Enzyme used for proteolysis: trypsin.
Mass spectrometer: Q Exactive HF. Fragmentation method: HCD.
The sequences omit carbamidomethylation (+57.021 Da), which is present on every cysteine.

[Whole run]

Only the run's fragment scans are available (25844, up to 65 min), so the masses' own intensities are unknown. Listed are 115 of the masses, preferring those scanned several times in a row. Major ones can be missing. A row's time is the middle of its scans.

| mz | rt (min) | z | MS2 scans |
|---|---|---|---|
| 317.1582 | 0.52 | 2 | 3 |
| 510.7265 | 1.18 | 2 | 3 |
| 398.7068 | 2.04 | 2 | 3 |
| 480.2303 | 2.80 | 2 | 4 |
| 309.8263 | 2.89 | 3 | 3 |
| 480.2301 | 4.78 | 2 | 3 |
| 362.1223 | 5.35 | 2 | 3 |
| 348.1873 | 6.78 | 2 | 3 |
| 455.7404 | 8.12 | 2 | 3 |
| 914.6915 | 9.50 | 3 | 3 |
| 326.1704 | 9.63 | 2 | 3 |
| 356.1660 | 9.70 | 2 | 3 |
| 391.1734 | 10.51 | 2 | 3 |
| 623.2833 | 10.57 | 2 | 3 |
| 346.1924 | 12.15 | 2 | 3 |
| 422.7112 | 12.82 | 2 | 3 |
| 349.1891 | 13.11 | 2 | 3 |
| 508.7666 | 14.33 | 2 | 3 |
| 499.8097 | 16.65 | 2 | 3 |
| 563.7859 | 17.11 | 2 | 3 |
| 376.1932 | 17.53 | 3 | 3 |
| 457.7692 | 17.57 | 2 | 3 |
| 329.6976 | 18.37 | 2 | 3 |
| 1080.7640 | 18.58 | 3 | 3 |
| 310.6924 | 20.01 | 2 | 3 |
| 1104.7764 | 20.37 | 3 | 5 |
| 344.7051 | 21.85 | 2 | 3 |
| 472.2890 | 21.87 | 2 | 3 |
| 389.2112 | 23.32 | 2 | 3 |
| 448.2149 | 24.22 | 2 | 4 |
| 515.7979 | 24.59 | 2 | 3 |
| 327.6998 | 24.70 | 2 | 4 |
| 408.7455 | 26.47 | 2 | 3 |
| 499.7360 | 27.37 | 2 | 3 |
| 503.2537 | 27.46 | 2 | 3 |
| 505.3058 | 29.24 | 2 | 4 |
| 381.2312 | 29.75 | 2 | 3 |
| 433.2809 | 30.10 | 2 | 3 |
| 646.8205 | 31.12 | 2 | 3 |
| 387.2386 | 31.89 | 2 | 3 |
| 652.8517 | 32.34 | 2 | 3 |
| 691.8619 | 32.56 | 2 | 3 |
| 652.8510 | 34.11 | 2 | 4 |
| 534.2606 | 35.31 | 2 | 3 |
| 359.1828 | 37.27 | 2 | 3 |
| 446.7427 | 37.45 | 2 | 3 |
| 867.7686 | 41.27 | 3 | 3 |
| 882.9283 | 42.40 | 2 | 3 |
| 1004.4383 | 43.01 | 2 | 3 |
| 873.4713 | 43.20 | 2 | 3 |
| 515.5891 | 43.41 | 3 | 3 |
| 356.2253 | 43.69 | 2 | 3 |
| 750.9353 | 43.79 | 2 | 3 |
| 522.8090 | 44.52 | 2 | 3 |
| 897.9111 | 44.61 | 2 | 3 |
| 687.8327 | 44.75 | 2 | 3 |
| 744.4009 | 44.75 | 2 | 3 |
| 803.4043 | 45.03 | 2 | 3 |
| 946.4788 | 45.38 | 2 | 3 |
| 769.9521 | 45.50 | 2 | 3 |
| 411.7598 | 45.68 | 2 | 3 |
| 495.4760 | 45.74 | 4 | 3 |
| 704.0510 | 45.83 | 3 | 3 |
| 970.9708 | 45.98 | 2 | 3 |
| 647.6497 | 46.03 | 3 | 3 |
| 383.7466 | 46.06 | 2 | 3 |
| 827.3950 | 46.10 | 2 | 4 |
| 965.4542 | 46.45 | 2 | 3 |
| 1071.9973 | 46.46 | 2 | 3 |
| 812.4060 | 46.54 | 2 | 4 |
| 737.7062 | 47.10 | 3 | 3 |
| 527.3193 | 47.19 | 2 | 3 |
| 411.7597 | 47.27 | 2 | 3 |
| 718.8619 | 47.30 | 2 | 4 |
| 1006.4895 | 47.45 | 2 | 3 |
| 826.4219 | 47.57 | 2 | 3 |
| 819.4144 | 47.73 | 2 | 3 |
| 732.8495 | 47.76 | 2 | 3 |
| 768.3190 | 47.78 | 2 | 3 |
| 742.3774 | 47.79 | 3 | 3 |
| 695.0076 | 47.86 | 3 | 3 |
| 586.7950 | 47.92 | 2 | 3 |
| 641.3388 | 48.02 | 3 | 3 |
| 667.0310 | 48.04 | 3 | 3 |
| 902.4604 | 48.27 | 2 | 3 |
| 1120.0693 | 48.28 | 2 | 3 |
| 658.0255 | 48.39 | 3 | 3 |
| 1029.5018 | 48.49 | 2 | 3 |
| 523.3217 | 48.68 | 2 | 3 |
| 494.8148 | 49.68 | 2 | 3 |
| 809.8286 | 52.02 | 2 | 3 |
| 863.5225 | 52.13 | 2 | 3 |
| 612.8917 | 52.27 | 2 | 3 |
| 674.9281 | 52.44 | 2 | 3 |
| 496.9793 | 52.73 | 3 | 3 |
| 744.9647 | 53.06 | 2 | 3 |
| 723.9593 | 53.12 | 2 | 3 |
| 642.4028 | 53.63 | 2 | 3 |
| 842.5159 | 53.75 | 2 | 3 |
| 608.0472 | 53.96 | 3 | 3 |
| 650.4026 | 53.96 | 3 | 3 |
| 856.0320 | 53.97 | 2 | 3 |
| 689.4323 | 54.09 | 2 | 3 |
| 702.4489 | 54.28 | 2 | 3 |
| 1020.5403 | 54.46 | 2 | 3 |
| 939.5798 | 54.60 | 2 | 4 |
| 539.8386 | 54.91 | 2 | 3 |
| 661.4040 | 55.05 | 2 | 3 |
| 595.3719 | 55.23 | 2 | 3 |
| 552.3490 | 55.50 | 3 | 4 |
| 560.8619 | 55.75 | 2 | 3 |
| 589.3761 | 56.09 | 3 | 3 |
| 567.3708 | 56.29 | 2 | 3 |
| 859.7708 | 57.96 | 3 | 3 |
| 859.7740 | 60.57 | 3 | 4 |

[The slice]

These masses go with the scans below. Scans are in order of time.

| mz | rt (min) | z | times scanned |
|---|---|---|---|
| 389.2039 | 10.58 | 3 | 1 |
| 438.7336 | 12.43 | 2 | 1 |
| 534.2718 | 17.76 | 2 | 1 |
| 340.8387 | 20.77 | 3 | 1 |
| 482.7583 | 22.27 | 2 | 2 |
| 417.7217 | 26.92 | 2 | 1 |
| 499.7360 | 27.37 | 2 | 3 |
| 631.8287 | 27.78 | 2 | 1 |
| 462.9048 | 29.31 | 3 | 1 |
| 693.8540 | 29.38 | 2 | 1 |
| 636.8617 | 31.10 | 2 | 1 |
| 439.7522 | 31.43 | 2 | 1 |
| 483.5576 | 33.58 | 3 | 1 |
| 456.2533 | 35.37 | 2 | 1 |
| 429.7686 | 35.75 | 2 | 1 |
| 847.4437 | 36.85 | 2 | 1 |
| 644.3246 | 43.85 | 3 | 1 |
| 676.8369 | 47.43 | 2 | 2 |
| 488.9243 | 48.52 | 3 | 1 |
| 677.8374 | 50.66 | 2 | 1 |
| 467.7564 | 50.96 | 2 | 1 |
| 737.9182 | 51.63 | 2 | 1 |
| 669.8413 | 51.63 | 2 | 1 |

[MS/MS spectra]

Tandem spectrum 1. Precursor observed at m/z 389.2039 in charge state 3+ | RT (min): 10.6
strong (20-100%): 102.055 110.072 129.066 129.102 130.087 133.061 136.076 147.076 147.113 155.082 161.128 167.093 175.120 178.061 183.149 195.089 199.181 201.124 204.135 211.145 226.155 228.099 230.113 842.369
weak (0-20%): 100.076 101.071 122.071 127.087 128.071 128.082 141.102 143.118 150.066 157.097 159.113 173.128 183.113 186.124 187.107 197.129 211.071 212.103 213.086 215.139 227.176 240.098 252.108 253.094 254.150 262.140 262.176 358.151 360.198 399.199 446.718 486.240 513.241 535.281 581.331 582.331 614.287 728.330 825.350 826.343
Peptide: PLINNTNHDK
Confidence: 99%
Peaks accounted for: 147.113 y1; 262.140 y2; 399.199 y3; 513.241 y4; 614.287 y5; 728.330 y6; 842.369 y7; 211.145 b2; 129.102 y1-H2O; 130.087 y1-NH3; 825.350 y7-NH3; 535.281 b5-NH3; 183.149 a2; 110.072 immonium H

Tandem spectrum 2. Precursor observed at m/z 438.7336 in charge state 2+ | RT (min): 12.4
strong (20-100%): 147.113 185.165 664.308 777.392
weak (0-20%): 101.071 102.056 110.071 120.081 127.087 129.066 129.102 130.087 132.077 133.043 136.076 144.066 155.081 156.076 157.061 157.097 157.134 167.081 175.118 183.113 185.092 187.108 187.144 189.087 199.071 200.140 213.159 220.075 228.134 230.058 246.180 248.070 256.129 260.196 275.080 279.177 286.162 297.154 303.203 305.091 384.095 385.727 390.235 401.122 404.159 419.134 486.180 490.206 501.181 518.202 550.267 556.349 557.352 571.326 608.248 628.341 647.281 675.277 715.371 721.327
Peptide: VLNCSGVK
Confidence: 99%
Peaks accounted for: 147.113 y1; 246.180 y2; 303.203 y3; 390.235 y4; 550.267 y5; 664.308 y6; 777.392 y7; 213.159 b2; 129.102 y1-H2O; 130.087 y1-NH3; 187.108 y4-NH3++; 647.281 y6-NH3; 185.165 a2; 157.097 int. GV; 200.140 int. LN-CO; 220.075 int. CS-CO; 228.134 int. LN; 230.058 int. CS-H2O; 248.070 int. CS; 275.080 int. NC; 305.091 int. CSG; 404.159 int. CSGV; 419.134 int. NCSG; 133.043 immonium C(cam)

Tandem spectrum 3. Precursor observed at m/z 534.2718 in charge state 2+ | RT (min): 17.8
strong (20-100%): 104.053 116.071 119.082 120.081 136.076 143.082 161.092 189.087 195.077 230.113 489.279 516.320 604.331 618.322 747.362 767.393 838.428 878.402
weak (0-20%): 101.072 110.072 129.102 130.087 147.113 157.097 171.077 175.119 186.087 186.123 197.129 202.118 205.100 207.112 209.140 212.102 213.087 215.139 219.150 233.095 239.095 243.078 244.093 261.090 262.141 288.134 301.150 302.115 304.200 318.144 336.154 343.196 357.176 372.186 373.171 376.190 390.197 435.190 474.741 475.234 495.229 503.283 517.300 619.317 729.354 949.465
Peptide: TQAYTLQDK
Confidence: 99%
Peaks accounted for: 147.113 y1; 262.141 y2; 390.197 y3; 503.283 y4; 604.331 y5; 767.393 y6; 838.428 y7; 230.113 b2; 301.150 b3; 129.102 y1-H2O; 130.087 y1-NH3; 372.186 y3-H2O; 373.171 y3-NH3; 949.465 y8-NH3; 474.741 y8-H2O++; 475.234 y8-NH3++; 212.102 b2-H2O; 213.087 b2-NH3; 202.118 a2; 318.144 int. AYT-H2O; 336.154 int. AYT; 343.196 int. TLQ; 357.176 int. LQD; 101.072 immonium Q; 136.076 immonium Y

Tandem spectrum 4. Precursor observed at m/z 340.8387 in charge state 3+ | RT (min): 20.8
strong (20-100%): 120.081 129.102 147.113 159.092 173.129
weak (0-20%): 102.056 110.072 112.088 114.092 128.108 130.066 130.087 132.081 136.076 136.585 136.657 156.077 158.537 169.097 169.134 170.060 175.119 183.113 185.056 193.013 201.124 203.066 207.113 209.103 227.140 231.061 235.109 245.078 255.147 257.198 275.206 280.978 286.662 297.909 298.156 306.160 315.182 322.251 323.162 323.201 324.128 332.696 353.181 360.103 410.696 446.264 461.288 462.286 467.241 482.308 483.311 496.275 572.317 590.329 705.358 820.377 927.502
Peptide: SLDDEWKK
Confidence: 99%
Peaks accounted for: 147.113 y1; 275.206 y2; 461.288 y3; 590.329 y4; 705.358 y5; 353.181 y5++; 820.377 y6; 410.696 y6++; 467.241 y7++; 201.124 b2; 129.102 y1-H2O; 130.087 y1-NH3; 257.198 y2-H2O; 572.317 y4-H2O; 286.662 y4-H2O++; 183.113 b2-H2O; 173.129 a2; 203.066 int. DD-CO; 231.061 int. DD; 245.078 int. DE; 315.182 int. WK; 360.103 int. DDE; 102.056 immonium E; 159.092 immonium W

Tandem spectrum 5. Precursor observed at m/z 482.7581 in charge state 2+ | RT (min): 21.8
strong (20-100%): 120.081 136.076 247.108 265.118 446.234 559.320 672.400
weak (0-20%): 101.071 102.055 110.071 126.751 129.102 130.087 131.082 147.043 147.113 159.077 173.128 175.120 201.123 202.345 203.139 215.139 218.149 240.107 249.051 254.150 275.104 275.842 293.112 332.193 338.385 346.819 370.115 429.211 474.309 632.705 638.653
Peptide: EYILNNAK
Confidence: 99%
Peaks accounted for: 147.113 y1; 218.149 y2; 332.193 y3; 446.234 y4; 559.320 y5; 672.400 y6; 293.112 b2; 129.102 y1-H2O; 130.087 y1-NH3; 201.123 y2-NH3; 429.211 y4-NH3; 275.104 b2-H2O; 102.055 a1; 265.118 a2; 136.076 immonium Y

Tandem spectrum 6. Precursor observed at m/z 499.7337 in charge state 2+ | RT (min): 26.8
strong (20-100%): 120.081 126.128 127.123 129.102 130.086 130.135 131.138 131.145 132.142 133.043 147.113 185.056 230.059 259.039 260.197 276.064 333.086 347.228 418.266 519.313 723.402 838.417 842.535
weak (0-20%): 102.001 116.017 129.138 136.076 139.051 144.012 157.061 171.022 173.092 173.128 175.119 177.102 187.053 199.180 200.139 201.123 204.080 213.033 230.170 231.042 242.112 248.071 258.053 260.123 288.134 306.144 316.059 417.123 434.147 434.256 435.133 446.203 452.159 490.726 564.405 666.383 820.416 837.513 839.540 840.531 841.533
Peptide: CDGFTASLK
Confidence: 99%
Peaks accounted for: 147.113 y1; 260.197 y2; 347.228 y3; 418.266 y4; 519.313 y5; 666.383 y6; 723.402 y7; 276.064 b2; 333.086 b3; 129.102 y1-H2O; 130.086 y1-NH3; 201.123 y4-NH3++; 820.416 y8-H2O; 258.053 b2-H2O; 133.043 a1; 248.071 a2; 490.726 p-H2O++; 173.092 int. TA; 242.112 int. TAS-H2O; 260.123 int. TAS; 288.134 int. GFT-H2O; 306.144 int. GFT; 120.081 immonium F

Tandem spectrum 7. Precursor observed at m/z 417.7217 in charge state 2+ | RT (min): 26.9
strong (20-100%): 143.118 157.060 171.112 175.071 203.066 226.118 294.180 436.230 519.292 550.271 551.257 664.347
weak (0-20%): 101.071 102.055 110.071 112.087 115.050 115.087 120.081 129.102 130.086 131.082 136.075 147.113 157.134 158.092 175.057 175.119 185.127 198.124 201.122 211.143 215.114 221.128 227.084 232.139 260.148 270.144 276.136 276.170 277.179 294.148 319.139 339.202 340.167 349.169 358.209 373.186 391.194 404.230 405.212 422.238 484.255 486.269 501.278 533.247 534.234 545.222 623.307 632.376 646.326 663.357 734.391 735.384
Peptide: SDIPQFK
Confidence: 90%
Peaks accounted for: 147.113 y1; 294.180 y2; 422.238 y3; 519.292 y4; 260.148 y4++; 632.376 y5; 203.066 b2; 129.102 y1-H2O; 130.086 y1-NH3; 276.170 y2-H2O; 404.230 y3-H2O; 405.212 y3-NH3; 501.278 y4-H2O; 175.071 a2; 339.202 int. IPQ; 373.186 int. PQF; 486.269 int. IPQF; 101.071 immonium Q; 120.081 immonium F

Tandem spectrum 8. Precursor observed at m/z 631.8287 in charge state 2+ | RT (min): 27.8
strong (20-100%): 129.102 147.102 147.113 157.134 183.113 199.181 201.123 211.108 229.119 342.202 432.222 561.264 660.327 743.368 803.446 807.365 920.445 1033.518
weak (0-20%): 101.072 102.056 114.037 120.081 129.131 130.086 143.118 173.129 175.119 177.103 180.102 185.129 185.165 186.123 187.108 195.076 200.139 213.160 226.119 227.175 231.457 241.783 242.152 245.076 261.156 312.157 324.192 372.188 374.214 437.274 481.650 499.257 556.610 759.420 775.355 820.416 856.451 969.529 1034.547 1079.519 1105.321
Peptide: EVLIM[+15.9949]VEGNNK via the M+1 peak
Confidence: 99%
Peaks accounted for: 147.113 y1; 261.156 y2; 432.222 y4; 561.264 y5; 660.327 y6; 807.365 y7; 920.445 y8; 229.119 b2; 342.202 b3; 129.102 y1-H2O; 130.086 y1-NH3; 743.368 y7-CH4SO; 856.451 y8-CH4SO; 211.108 b2-H2O; 324.192 b3-H2O; 437.274 b4-H2O; 102.056 a1; 201.123 a2; 185.165 int. VL-CO; 199.181 int. LI-CO; 213.160 int. VL; 227.175 int. LI

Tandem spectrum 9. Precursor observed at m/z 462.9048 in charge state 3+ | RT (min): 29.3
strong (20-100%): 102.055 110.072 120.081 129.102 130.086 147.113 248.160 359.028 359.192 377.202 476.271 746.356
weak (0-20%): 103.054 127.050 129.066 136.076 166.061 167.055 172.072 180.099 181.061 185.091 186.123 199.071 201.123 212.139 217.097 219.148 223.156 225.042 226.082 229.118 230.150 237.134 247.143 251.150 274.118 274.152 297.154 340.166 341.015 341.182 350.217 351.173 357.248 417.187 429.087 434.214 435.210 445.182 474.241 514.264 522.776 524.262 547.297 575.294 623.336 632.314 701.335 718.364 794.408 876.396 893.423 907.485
Peptide: ENVHIGNFVETK
Confidence: 99%
Peaks accounted for: 147.113 y1; 248.160 y2; 377.202 y3; 476.271 y4; 623.336 y5; 794.408 y7; 907.485 y8; 522.776 y9++; 297.154 b5++; 129.102 y1-H2O; 130.086 y1-NH3; 230.150 y2-H2O; 359.192 y3-H2O; 180.099 y3-H2O++; 514.264 y9-NH3++; 226.082 b2-H2O; 575.294 b5-H2O; 632.314 b6-H2O; 746.356 b7-H2O; 893.423 b8-H2O; 102.055 a1; 172.072 int. GN; 201.123 int. VE-CO; 219.148 int. FV-CO; 223.156 int. HI-CO; 229.118 int. VE; 237.134 int. VH; 247.143 int. FV; 251.150 int. HI; 350.217 int. VHI; 110.072 immonium H; 120.081 immonium F

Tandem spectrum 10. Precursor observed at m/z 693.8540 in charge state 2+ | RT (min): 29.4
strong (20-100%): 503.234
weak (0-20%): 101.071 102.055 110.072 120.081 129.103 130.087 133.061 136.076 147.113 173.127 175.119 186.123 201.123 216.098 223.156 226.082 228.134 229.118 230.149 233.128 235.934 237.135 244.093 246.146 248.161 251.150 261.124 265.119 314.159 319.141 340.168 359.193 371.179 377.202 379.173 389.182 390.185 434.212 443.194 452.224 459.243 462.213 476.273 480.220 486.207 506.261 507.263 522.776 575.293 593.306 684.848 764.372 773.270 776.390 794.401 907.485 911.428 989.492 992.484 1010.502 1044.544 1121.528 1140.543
Same neutral mass as scan 9, in a different charge state and at about the same time. Shared peaks include scan 9's y1, y2, y3, y4, y7, y8 and y9++.
Peptide: ENVHIGNFVETK
Confidence: 99%
Peaks accounted for: 147.113 y1; 248.161 y2; 377.202 y3; 476.273 y4; 794.401 y7; 907.485 y8; 1044.544 y9; 522.776 y9++; 244.093 b2; 480.220 b4; 593.306 b5; 764.372 b7; 911.428 b8; 1010.502 b9; 129.103 y1-H2O; 130.087 y1-NH3; 230.149 y2-H2O; 359.193 y3-H2O; 459.243 y4-NH3; 776.390 y7-H2O; 226.082 b2-H2O; 462.213 b4-H2O; 575.293 b5-H2O; 992.484 b9-H2O; 1121.528 b10-H2O; 102.055 a1; 216.098 a2; 452.224 a4; 684.848 p-H2O++; 201.123 int. VE-CO; 223.156 int. HI-CO; 229.118 int. VE; 237.135 int. VH; 251.150 int. HI; 319.141 int. GNF; 110.072 immonium H; 120.081 immonium F

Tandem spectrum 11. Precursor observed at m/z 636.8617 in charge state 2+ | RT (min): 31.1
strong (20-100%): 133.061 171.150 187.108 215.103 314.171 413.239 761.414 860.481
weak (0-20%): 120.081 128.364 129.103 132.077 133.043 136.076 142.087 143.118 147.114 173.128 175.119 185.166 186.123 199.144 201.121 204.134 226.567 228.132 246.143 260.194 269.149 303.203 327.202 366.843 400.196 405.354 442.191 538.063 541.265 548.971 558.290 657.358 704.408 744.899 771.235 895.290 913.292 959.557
Peptide: DVVVVGSSNIVGK
Confidence: 99%
Peaks accounted for: 147.114 y1; 204.134 y2; 303.203 y3; 761.414 y8; 860.481 y9; 959.557 y10; 215.103 b2; 314.171 b3; 413.239 b4; 129.103 y1-H2O; 186.123 y2-H2O; 187.108 a2; 171.150 int. VV-CO; 199.144 int. VV; 228.132 int. NI; 327.202 int. NIV

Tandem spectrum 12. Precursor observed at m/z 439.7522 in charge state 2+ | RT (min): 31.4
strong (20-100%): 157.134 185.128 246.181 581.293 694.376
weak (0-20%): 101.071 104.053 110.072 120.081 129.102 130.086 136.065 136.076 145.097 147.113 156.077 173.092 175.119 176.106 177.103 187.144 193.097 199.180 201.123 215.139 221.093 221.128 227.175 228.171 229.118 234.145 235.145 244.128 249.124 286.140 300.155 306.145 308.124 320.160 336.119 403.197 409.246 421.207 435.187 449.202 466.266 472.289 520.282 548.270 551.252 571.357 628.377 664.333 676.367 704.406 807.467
Peptide: ALIDGYVK
Confidence: 99%
Peaks accounted for: 147.113 y1; 246.181 y2; 409.246 y3; 466.266 y4; 581.293 y5; 694.376 y6; 807.467 y7; 185.128 b2; 129.102 y1-H2O; 130.086 y1-NH3; 228.171 y2-H2O; 676.367 y6-H2O; 157.134 a2; 193.097 int. GY-CO; 199.180 int. LI-CO; 201.123 int. ID-CO; 221.093 int. GY; 227.175 int. LI; 229.118 int. ID; 286.140 int. IDG; 320.160 int. GYV; 336.119 int. DGY; 435.187 int. DGYV; 449.202 int. IDGY; 136.076 immonium Y

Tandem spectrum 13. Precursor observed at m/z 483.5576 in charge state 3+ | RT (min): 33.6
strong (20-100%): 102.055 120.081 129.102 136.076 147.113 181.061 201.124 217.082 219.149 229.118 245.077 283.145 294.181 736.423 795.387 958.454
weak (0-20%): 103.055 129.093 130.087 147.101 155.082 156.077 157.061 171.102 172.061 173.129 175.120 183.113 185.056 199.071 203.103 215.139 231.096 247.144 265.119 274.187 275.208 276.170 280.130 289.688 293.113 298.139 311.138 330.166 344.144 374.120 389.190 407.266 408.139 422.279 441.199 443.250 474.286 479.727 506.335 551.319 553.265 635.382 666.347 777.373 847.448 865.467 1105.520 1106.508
Peptide: DEVFYEDEFKK
Confidence: 99%
Peaks accounted for: 147.113 y1; 275.208 y2; 422.279 y3; 551.319 y4; 666.347 y5; 795.387 y6; 958.454 y7; 479.727 y7++; 1105.520 y8; 553.265 y8++; 245.077 b2; 344.144 b3; 129.102 y1-H2O; 130.087 y1-NH3; 777.373 y6-H2O; 389.190 y6-H2O++; 217.082 a2; 201.124 int. EV-CO; 219.149 int. VF-CO; 229.118 int. EV; 247.144 int. VF; 265.119 int. YE-CO; 276.170 int. FK; 283.145 int. FY-CO; 293.113 int. YE; 311.138 int. FY; 374.120 int. EDE; 408.139 int. YED; 102.055 immonium E; 120.081 immonium F; 136.076 immonium Y

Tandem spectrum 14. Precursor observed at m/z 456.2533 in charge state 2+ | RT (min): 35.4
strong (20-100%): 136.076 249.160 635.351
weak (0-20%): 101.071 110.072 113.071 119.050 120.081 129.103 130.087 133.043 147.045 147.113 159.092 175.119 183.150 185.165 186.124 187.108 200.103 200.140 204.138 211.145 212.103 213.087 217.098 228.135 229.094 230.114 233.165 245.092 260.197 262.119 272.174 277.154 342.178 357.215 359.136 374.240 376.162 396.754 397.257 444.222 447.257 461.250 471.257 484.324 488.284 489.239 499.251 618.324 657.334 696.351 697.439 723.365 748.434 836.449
Peptide: YIFNNLK
Confidence: 99%
Peaks accounted for: 147.113 y1; 260.197 y2; 374.240 y3; 488.284 y4; 635.351 y5; 748.434 y6; 277.154 b2; 129.103 y1-H2O; 130.087 y1-NH3; 357.215 y3-NH3; 471.257 y4-NH3; 618.324 y5-NH3; 249.160 a2; 200.140 int. NL-CO; 228.135 int. NL; 229.094 int. NN; 262.119 int. FN; 342.178 int. NNL; 376.162 int. FNN; 120.081 immonium F; 136.076 immonium Y

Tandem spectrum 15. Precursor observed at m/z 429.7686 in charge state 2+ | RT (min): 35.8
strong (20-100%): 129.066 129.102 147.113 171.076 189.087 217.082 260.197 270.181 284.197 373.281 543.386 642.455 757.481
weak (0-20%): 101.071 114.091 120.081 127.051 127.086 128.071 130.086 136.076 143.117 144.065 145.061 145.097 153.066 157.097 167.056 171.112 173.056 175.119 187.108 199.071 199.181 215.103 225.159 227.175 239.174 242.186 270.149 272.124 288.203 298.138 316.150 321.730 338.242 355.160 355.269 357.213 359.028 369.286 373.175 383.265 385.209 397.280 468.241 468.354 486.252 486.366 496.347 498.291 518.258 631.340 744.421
Peptide: TDVGILLK
Confidence: 99%
Peaks accounted for: 147.113 y1; 260.197 y2; 373.281 y3; 486.366 y4; 543.386 y5; 642.455 y6; 321.730 y6++; 757.481 y7; 217.082 b2; 316.150 b3; 373.175 b4; 486.252 b5; 129.102 y1-H2O; 130.086 y1-NH3; 242.186 y2-H2O; 355.269 y3-H2O; 468.354 y4-H2O; 199.071 b2-H2O; 298.138 b3-H2O; 355.160 b4-H2O; 468.241 b5-H2O; 189.087 a2; 143.117 int. GI-CO; 157.097 int. VG; 171.112 int. GI; 187.108 int. DV-CO; 199.181 int. IL-CO; 215.103 int. DV; 227.175 int. IL; 270.181 int. VGI; 272.124 int. DVG; 284.197 int. GIL; 383.265 int. VGIL; 385.209 int. DVGI; 397.280 int. GILL

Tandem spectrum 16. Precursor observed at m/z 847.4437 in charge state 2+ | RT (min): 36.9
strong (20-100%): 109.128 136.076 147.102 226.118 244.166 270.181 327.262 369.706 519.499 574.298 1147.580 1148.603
Peptide: IGVYNPQSSEVIYPK
Confidence: 50%
Peaks accounted for: 244.166 y2; 1147.580 y10; 574.298 y10++; 270.181 b3; 226.118 int. PQ; 136.076 immonium Y

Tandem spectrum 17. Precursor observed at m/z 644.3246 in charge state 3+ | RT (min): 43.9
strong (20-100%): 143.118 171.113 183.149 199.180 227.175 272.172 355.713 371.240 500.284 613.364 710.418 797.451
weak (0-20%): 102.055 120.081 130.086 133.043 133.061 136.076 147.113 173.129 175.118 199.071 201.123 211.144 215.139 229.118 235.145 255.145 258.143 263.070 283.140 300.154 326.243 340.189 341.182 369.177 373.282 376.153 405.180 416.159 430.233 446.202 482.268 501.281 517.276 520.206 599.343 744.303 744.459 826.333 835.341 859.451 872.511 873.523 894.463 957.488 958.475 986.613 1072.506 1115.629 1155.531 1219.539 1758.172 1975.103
Peptide: LIVESGLM[+15.9949]DCSPIEVPR
Confidence: 99%
Peaks accounted for: 175.118 y1; 272.172 y2; 371.240 y3; 500.284 y4; 613.364 y5; 710.418 y6; 355.713 y6++; 797.451 y7; 957.488 y8; 1072.506 y9; 1219.539 y10; 227.175 b2; 326.243 b3; 599.343 b6; 859.451 b8; 255.145 y2-NH3; 482.268 y4-H2O; 199.180 a2; 143.118 int. GL-CO; 171.113 int. GL; 183.149 int. PI-CO; 201.123 int. VE-CO; 211.144 int. PI; 229.118 int. VE; 258.143 int. SGL; 263.070 int. M[+15.9949]D; 376.153 int. LM[+15.9949]D; 405.180 int. SGLM[+15.9949]; 102.055 immonium E; 133.043 immonium C(cam)

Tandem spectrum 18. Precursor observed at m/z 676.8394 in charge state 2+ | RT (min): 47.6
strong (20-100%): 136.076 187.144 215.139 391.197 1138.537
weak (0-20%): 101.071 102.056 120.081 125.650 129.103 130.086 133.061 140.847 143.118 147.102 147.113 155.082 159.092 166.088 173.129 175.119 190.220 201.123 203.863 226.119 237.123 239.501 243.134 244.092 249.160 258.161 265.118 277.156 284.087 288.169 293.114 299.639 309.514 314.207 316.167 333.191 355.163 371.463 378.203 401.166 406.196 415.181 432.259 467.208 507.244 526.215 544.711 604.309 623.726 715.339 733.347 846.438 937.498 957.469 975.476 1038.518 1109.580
Peptide: TLYELEGDVWK
Confidence: 99%
Peaks accounted for: 147.113 y1; 333.191 y2; 432.259 y3; 604.309 y5; 733.347 y6; 846.438 y7; 975.476 y8; 1138.537 y9; 215.139 b2; 378.203 b3; 507.244 b4; 129.103 y1-H2O; 130.086 y1-NH3; 316.167 y2-NH3; 715.339 y6-H2O; 957.469 y8-H2O; 187.144 a2; 243.134 int. EL; 249.160 int. LY-CO; 265.118 int. YE-CO; 277.156 int. LY; 293.114 int. YE; 401.166 int. EGDV; 406.196 int. LYE; 415.181 int. LEGD; 102.056 immonium E; 136.076 immonium Y; 159.092 immonium W

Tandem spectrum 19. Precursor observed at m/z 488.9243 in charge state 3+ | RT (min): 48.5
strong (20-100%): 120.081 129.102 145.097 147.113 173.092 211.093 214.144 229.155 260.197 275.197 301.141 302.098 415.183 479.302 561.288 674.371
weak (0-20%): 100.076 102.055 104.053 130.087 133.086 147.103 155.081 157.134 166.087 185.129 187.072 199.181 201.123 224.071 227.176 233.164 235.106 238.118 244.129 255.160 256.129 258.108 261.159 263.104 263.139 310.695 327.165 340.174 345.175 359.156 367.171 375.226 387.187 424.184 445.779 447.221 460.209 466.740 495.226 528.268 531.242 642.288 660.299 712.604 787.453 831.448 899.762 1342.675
Peptide: ATTAADFIIADDLK
Confidence: 99%
Peaks accounted for: 147.113 y1; 260.197 y2; 375.226 y3; 561.288 y5; 674.371 y6; 787.453 y7; 173.092 b2; 345.175 b4; 531.242 b6; 129.102 y1-H2O; 130.087 y1-NH3; 155.081 b2-H2O; 256.129 b3-H2O; 327.165 b4-H2O; 660.299 b7-H2O; 145.097 a2; 157.134 int. IA-CO; 185.129 int. IA; 187.072 int. AD; 199.181 int. II-CO; 227.176 int. II; 233.164 int. FI-CO; 235.106 int. DF-CO; 244.129 int. TAA; 258.108 int. AAD; 261.159 int. FI; 263.104 int. DF; 302.098 int. ADD; 359.156 int. TAAD; 415.183 int. IADD; 447.221 int. ADFI; 120.081 immonium F

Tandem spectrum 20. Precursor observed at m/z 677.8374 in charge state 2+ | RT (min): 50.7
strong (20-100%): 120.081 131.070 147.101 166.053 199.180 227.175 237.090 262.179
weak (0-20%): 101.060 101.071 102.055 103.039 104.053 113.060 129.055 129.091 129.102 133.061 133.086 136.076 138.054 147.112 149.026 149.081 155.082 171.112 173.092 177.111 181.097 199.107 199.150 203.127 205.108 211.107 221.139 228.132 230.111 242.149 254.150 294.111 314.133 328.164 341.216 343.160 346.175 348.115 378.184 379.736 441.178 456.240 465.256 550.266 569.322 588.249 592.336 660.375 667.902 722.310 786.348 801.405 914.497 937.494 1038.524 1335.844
Peptide: ILLNDPTFFGAM[+15.9949]
Confidence: 99%
Peaks accounted for: 166.053 y1; 237.090 y2; 294.111 y3; 441.178 y4; 588.249 y5; 786.348 y7; 227.175 b2; 569.322 b5; 914.497 b8; 102.055 y1-CH4SO; 173.092 y2-CH4SO; 230.111 y3-CH4SO; 199.180 a2; 171.112 int. PT-CO; 181.097 int. PT-H2O; 199.107 int. PT; 228.132 int. LN; 314.133 int. DPT; 328.164 int. PTF-H2O; 341.216 int. LLN; 343.160 int. LND; 346.175 int. PTF; 550.266 int. PTFFG; 104.053 immonium M; 120.081 immonium F

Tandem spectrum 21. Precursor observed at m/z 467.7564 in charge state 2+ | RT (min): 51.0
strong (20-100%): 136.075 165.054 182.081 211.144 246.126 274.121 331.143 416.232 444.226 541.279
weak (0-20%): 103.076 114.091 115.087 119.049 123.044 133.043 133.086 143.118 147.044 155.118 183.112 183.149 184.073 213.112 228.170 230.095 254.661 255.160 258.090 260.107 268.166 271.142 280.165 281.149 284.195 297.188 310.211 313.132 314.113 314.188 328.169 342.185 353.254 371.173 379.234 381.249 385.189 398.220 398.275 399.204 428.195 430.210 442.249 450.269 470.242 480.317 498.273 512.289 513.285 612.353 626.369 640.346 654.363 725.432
Peptide: CLGIPLVY
Confidence: 99%
Peaks accounted for: 182.081 y1; 281.149 y2; 274.121 b2; 331.143 b3; 444.226 b4; 541.279 b5; 654.363 b6; 313.132 b3-H2O; 133.043 a1; 246.126 a2; 416.232 a4; 513.285 a5; 626.369 a6; 183.149 int. IP-CO; 211.144 int. IP; 268.166 int. GIP; 284.195 int. LGI; 310.211 int. PLV; 381.249 int. LGIP; 136.075 immonium Y

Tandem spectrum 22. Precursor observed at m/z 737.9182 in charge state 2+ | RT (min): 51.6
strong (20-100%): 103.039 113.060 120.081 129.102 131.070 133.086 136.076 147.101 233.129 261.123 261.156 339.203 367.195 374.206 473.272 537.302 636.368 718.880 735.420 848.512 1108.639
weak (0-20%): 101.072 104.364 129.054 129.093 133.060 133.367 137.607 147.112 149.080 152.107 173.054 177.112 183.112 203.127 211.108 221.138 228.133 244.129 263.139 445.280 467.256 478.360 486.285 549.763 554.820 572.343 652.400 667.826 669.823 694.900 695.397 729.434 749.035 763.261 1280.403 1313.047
Peptide: [-17.0265]-QVGVPYIVVYLNK
Confidence: 90%
Peaks accounted for: 147.112 y1; 261.156 y2; 537.302 y4; 636.368 y5; 848.512 y7; 1108.639 y9; 554.820 y9++; 211.108 b2; 367.195 b4; 129.102 y1-H2O; 244.129 y2-NH3; 183.112 a2; 339.203 a4; 374.206 int. PYI; 473.272 int. VPYI; 572.343 int. PYIVV; 101.072 immonium Q; 136.076 immonium Y

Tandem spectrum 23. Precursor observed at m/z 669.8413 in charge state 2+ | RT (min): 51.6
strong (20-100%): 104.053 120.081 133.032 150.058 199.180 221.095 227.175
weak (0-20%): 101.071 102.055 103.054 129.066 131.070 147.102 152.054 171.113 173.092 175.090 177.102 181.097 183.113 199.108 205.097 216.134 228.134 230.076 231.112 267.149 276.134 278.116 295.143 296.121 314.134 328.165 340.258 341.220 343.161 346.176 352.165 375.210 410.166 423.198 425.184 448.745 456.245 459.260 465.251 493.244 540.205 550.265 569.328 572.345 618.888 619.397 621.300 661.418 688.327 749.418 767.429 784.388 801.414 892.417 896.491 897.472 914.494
Compared with scan 20, the neutral mass is about 15.99 Da lighter. The peaks in common include scan 20's b2, b5 and b8. Shifted by that mass: scan 20's y1 to 150.058, y2 to 221.095, y3 to 278.116, y4 to 425.184.
Peptide: ILLNDPTFFGAM
Confidence: 99%
Peaks accounted for: 150.058 y1; 221.095 y2; 278.116 y3; 425.184 y4; 227.175 b2; 340.258 b3; 569.328 b5; 767.429 b7; 914.494 b8; 749.418 b7-H2O; 896.491 b8-H2O; 897.472 b8-NH3; 199.180 a2; 101.071 int. GA-CO; 129.066 int. GA; 171.113 int. PT-CO; 177.102 int. FG-CO; 181.097 int. PT-H2O; 199.108 int. PT; 205.097 int. FG; 228.134 int. LN; 230.076 int. ND; 267.149 int. FF-CO; 276.134 int. FGA; 295.143 int. FF; 314.134 int. DPT; 328.165 int. PTF-H2O; 341.220 int. LLN; 343.161 int. LND; 346.176 int. PTF; 352.165 int. FFG; 456.245 int. LLND; 493.244 int. PTFF; 550.265 int. PTFFG; 621.300 int. PTFFGA; 104.053 immonium M; 120.081 immonium F

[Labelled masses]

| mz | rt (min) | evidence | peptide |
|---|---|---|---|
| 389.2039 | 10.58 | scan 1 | PLINNTNHDK |
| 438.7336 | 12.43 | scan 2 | VLNCSGVK |
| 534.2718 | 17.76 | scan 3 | TQAYTLQDK |
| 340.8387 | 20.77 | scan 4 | SLDDEWKK |
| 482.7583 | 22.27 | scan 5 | EYILNNAK |
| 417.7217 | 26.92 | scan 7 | SDIPQFK |
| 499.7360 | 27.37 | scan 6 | CDGFTASLK |
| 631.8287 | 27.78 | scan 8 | EVLIM[+15.9949]VEGNNK via the M+1 peak |
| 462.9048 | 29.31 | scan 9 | ENVHIGNFVETK |
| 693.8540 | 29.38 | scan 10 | ENVHIGNFVETK |
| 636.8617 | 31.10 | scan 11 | DVVVVGSSNIVGK |
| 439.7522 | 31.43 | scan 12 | ALIDGYVK |
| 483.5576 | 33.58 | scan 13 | DEVFYEDEFKK |
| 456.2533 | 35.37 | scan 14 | YIFNNLK |
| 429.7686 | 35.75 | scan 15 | TDVGILLK |
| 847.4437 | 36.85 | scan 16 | IGVYNPQSSEVIYPK (uncertain) |
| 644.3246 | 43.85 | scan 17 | LIVESGLM[+15.9949]DCSPIEVPR |
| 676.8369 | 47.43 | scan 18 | TLYELEGDVWK |
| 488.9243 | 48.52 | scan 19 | ATTAADFIIADDLK |
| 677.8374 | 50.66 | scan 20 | ILLNDPTFFGAM[+15.9949] |
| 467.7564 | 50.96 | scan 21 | CLGIPLVY |
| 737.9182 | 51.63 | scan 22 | [-17.0265]-QVGVPYIVVYLNK |
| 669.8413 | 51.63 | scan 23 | ILLNDPTFFGAM |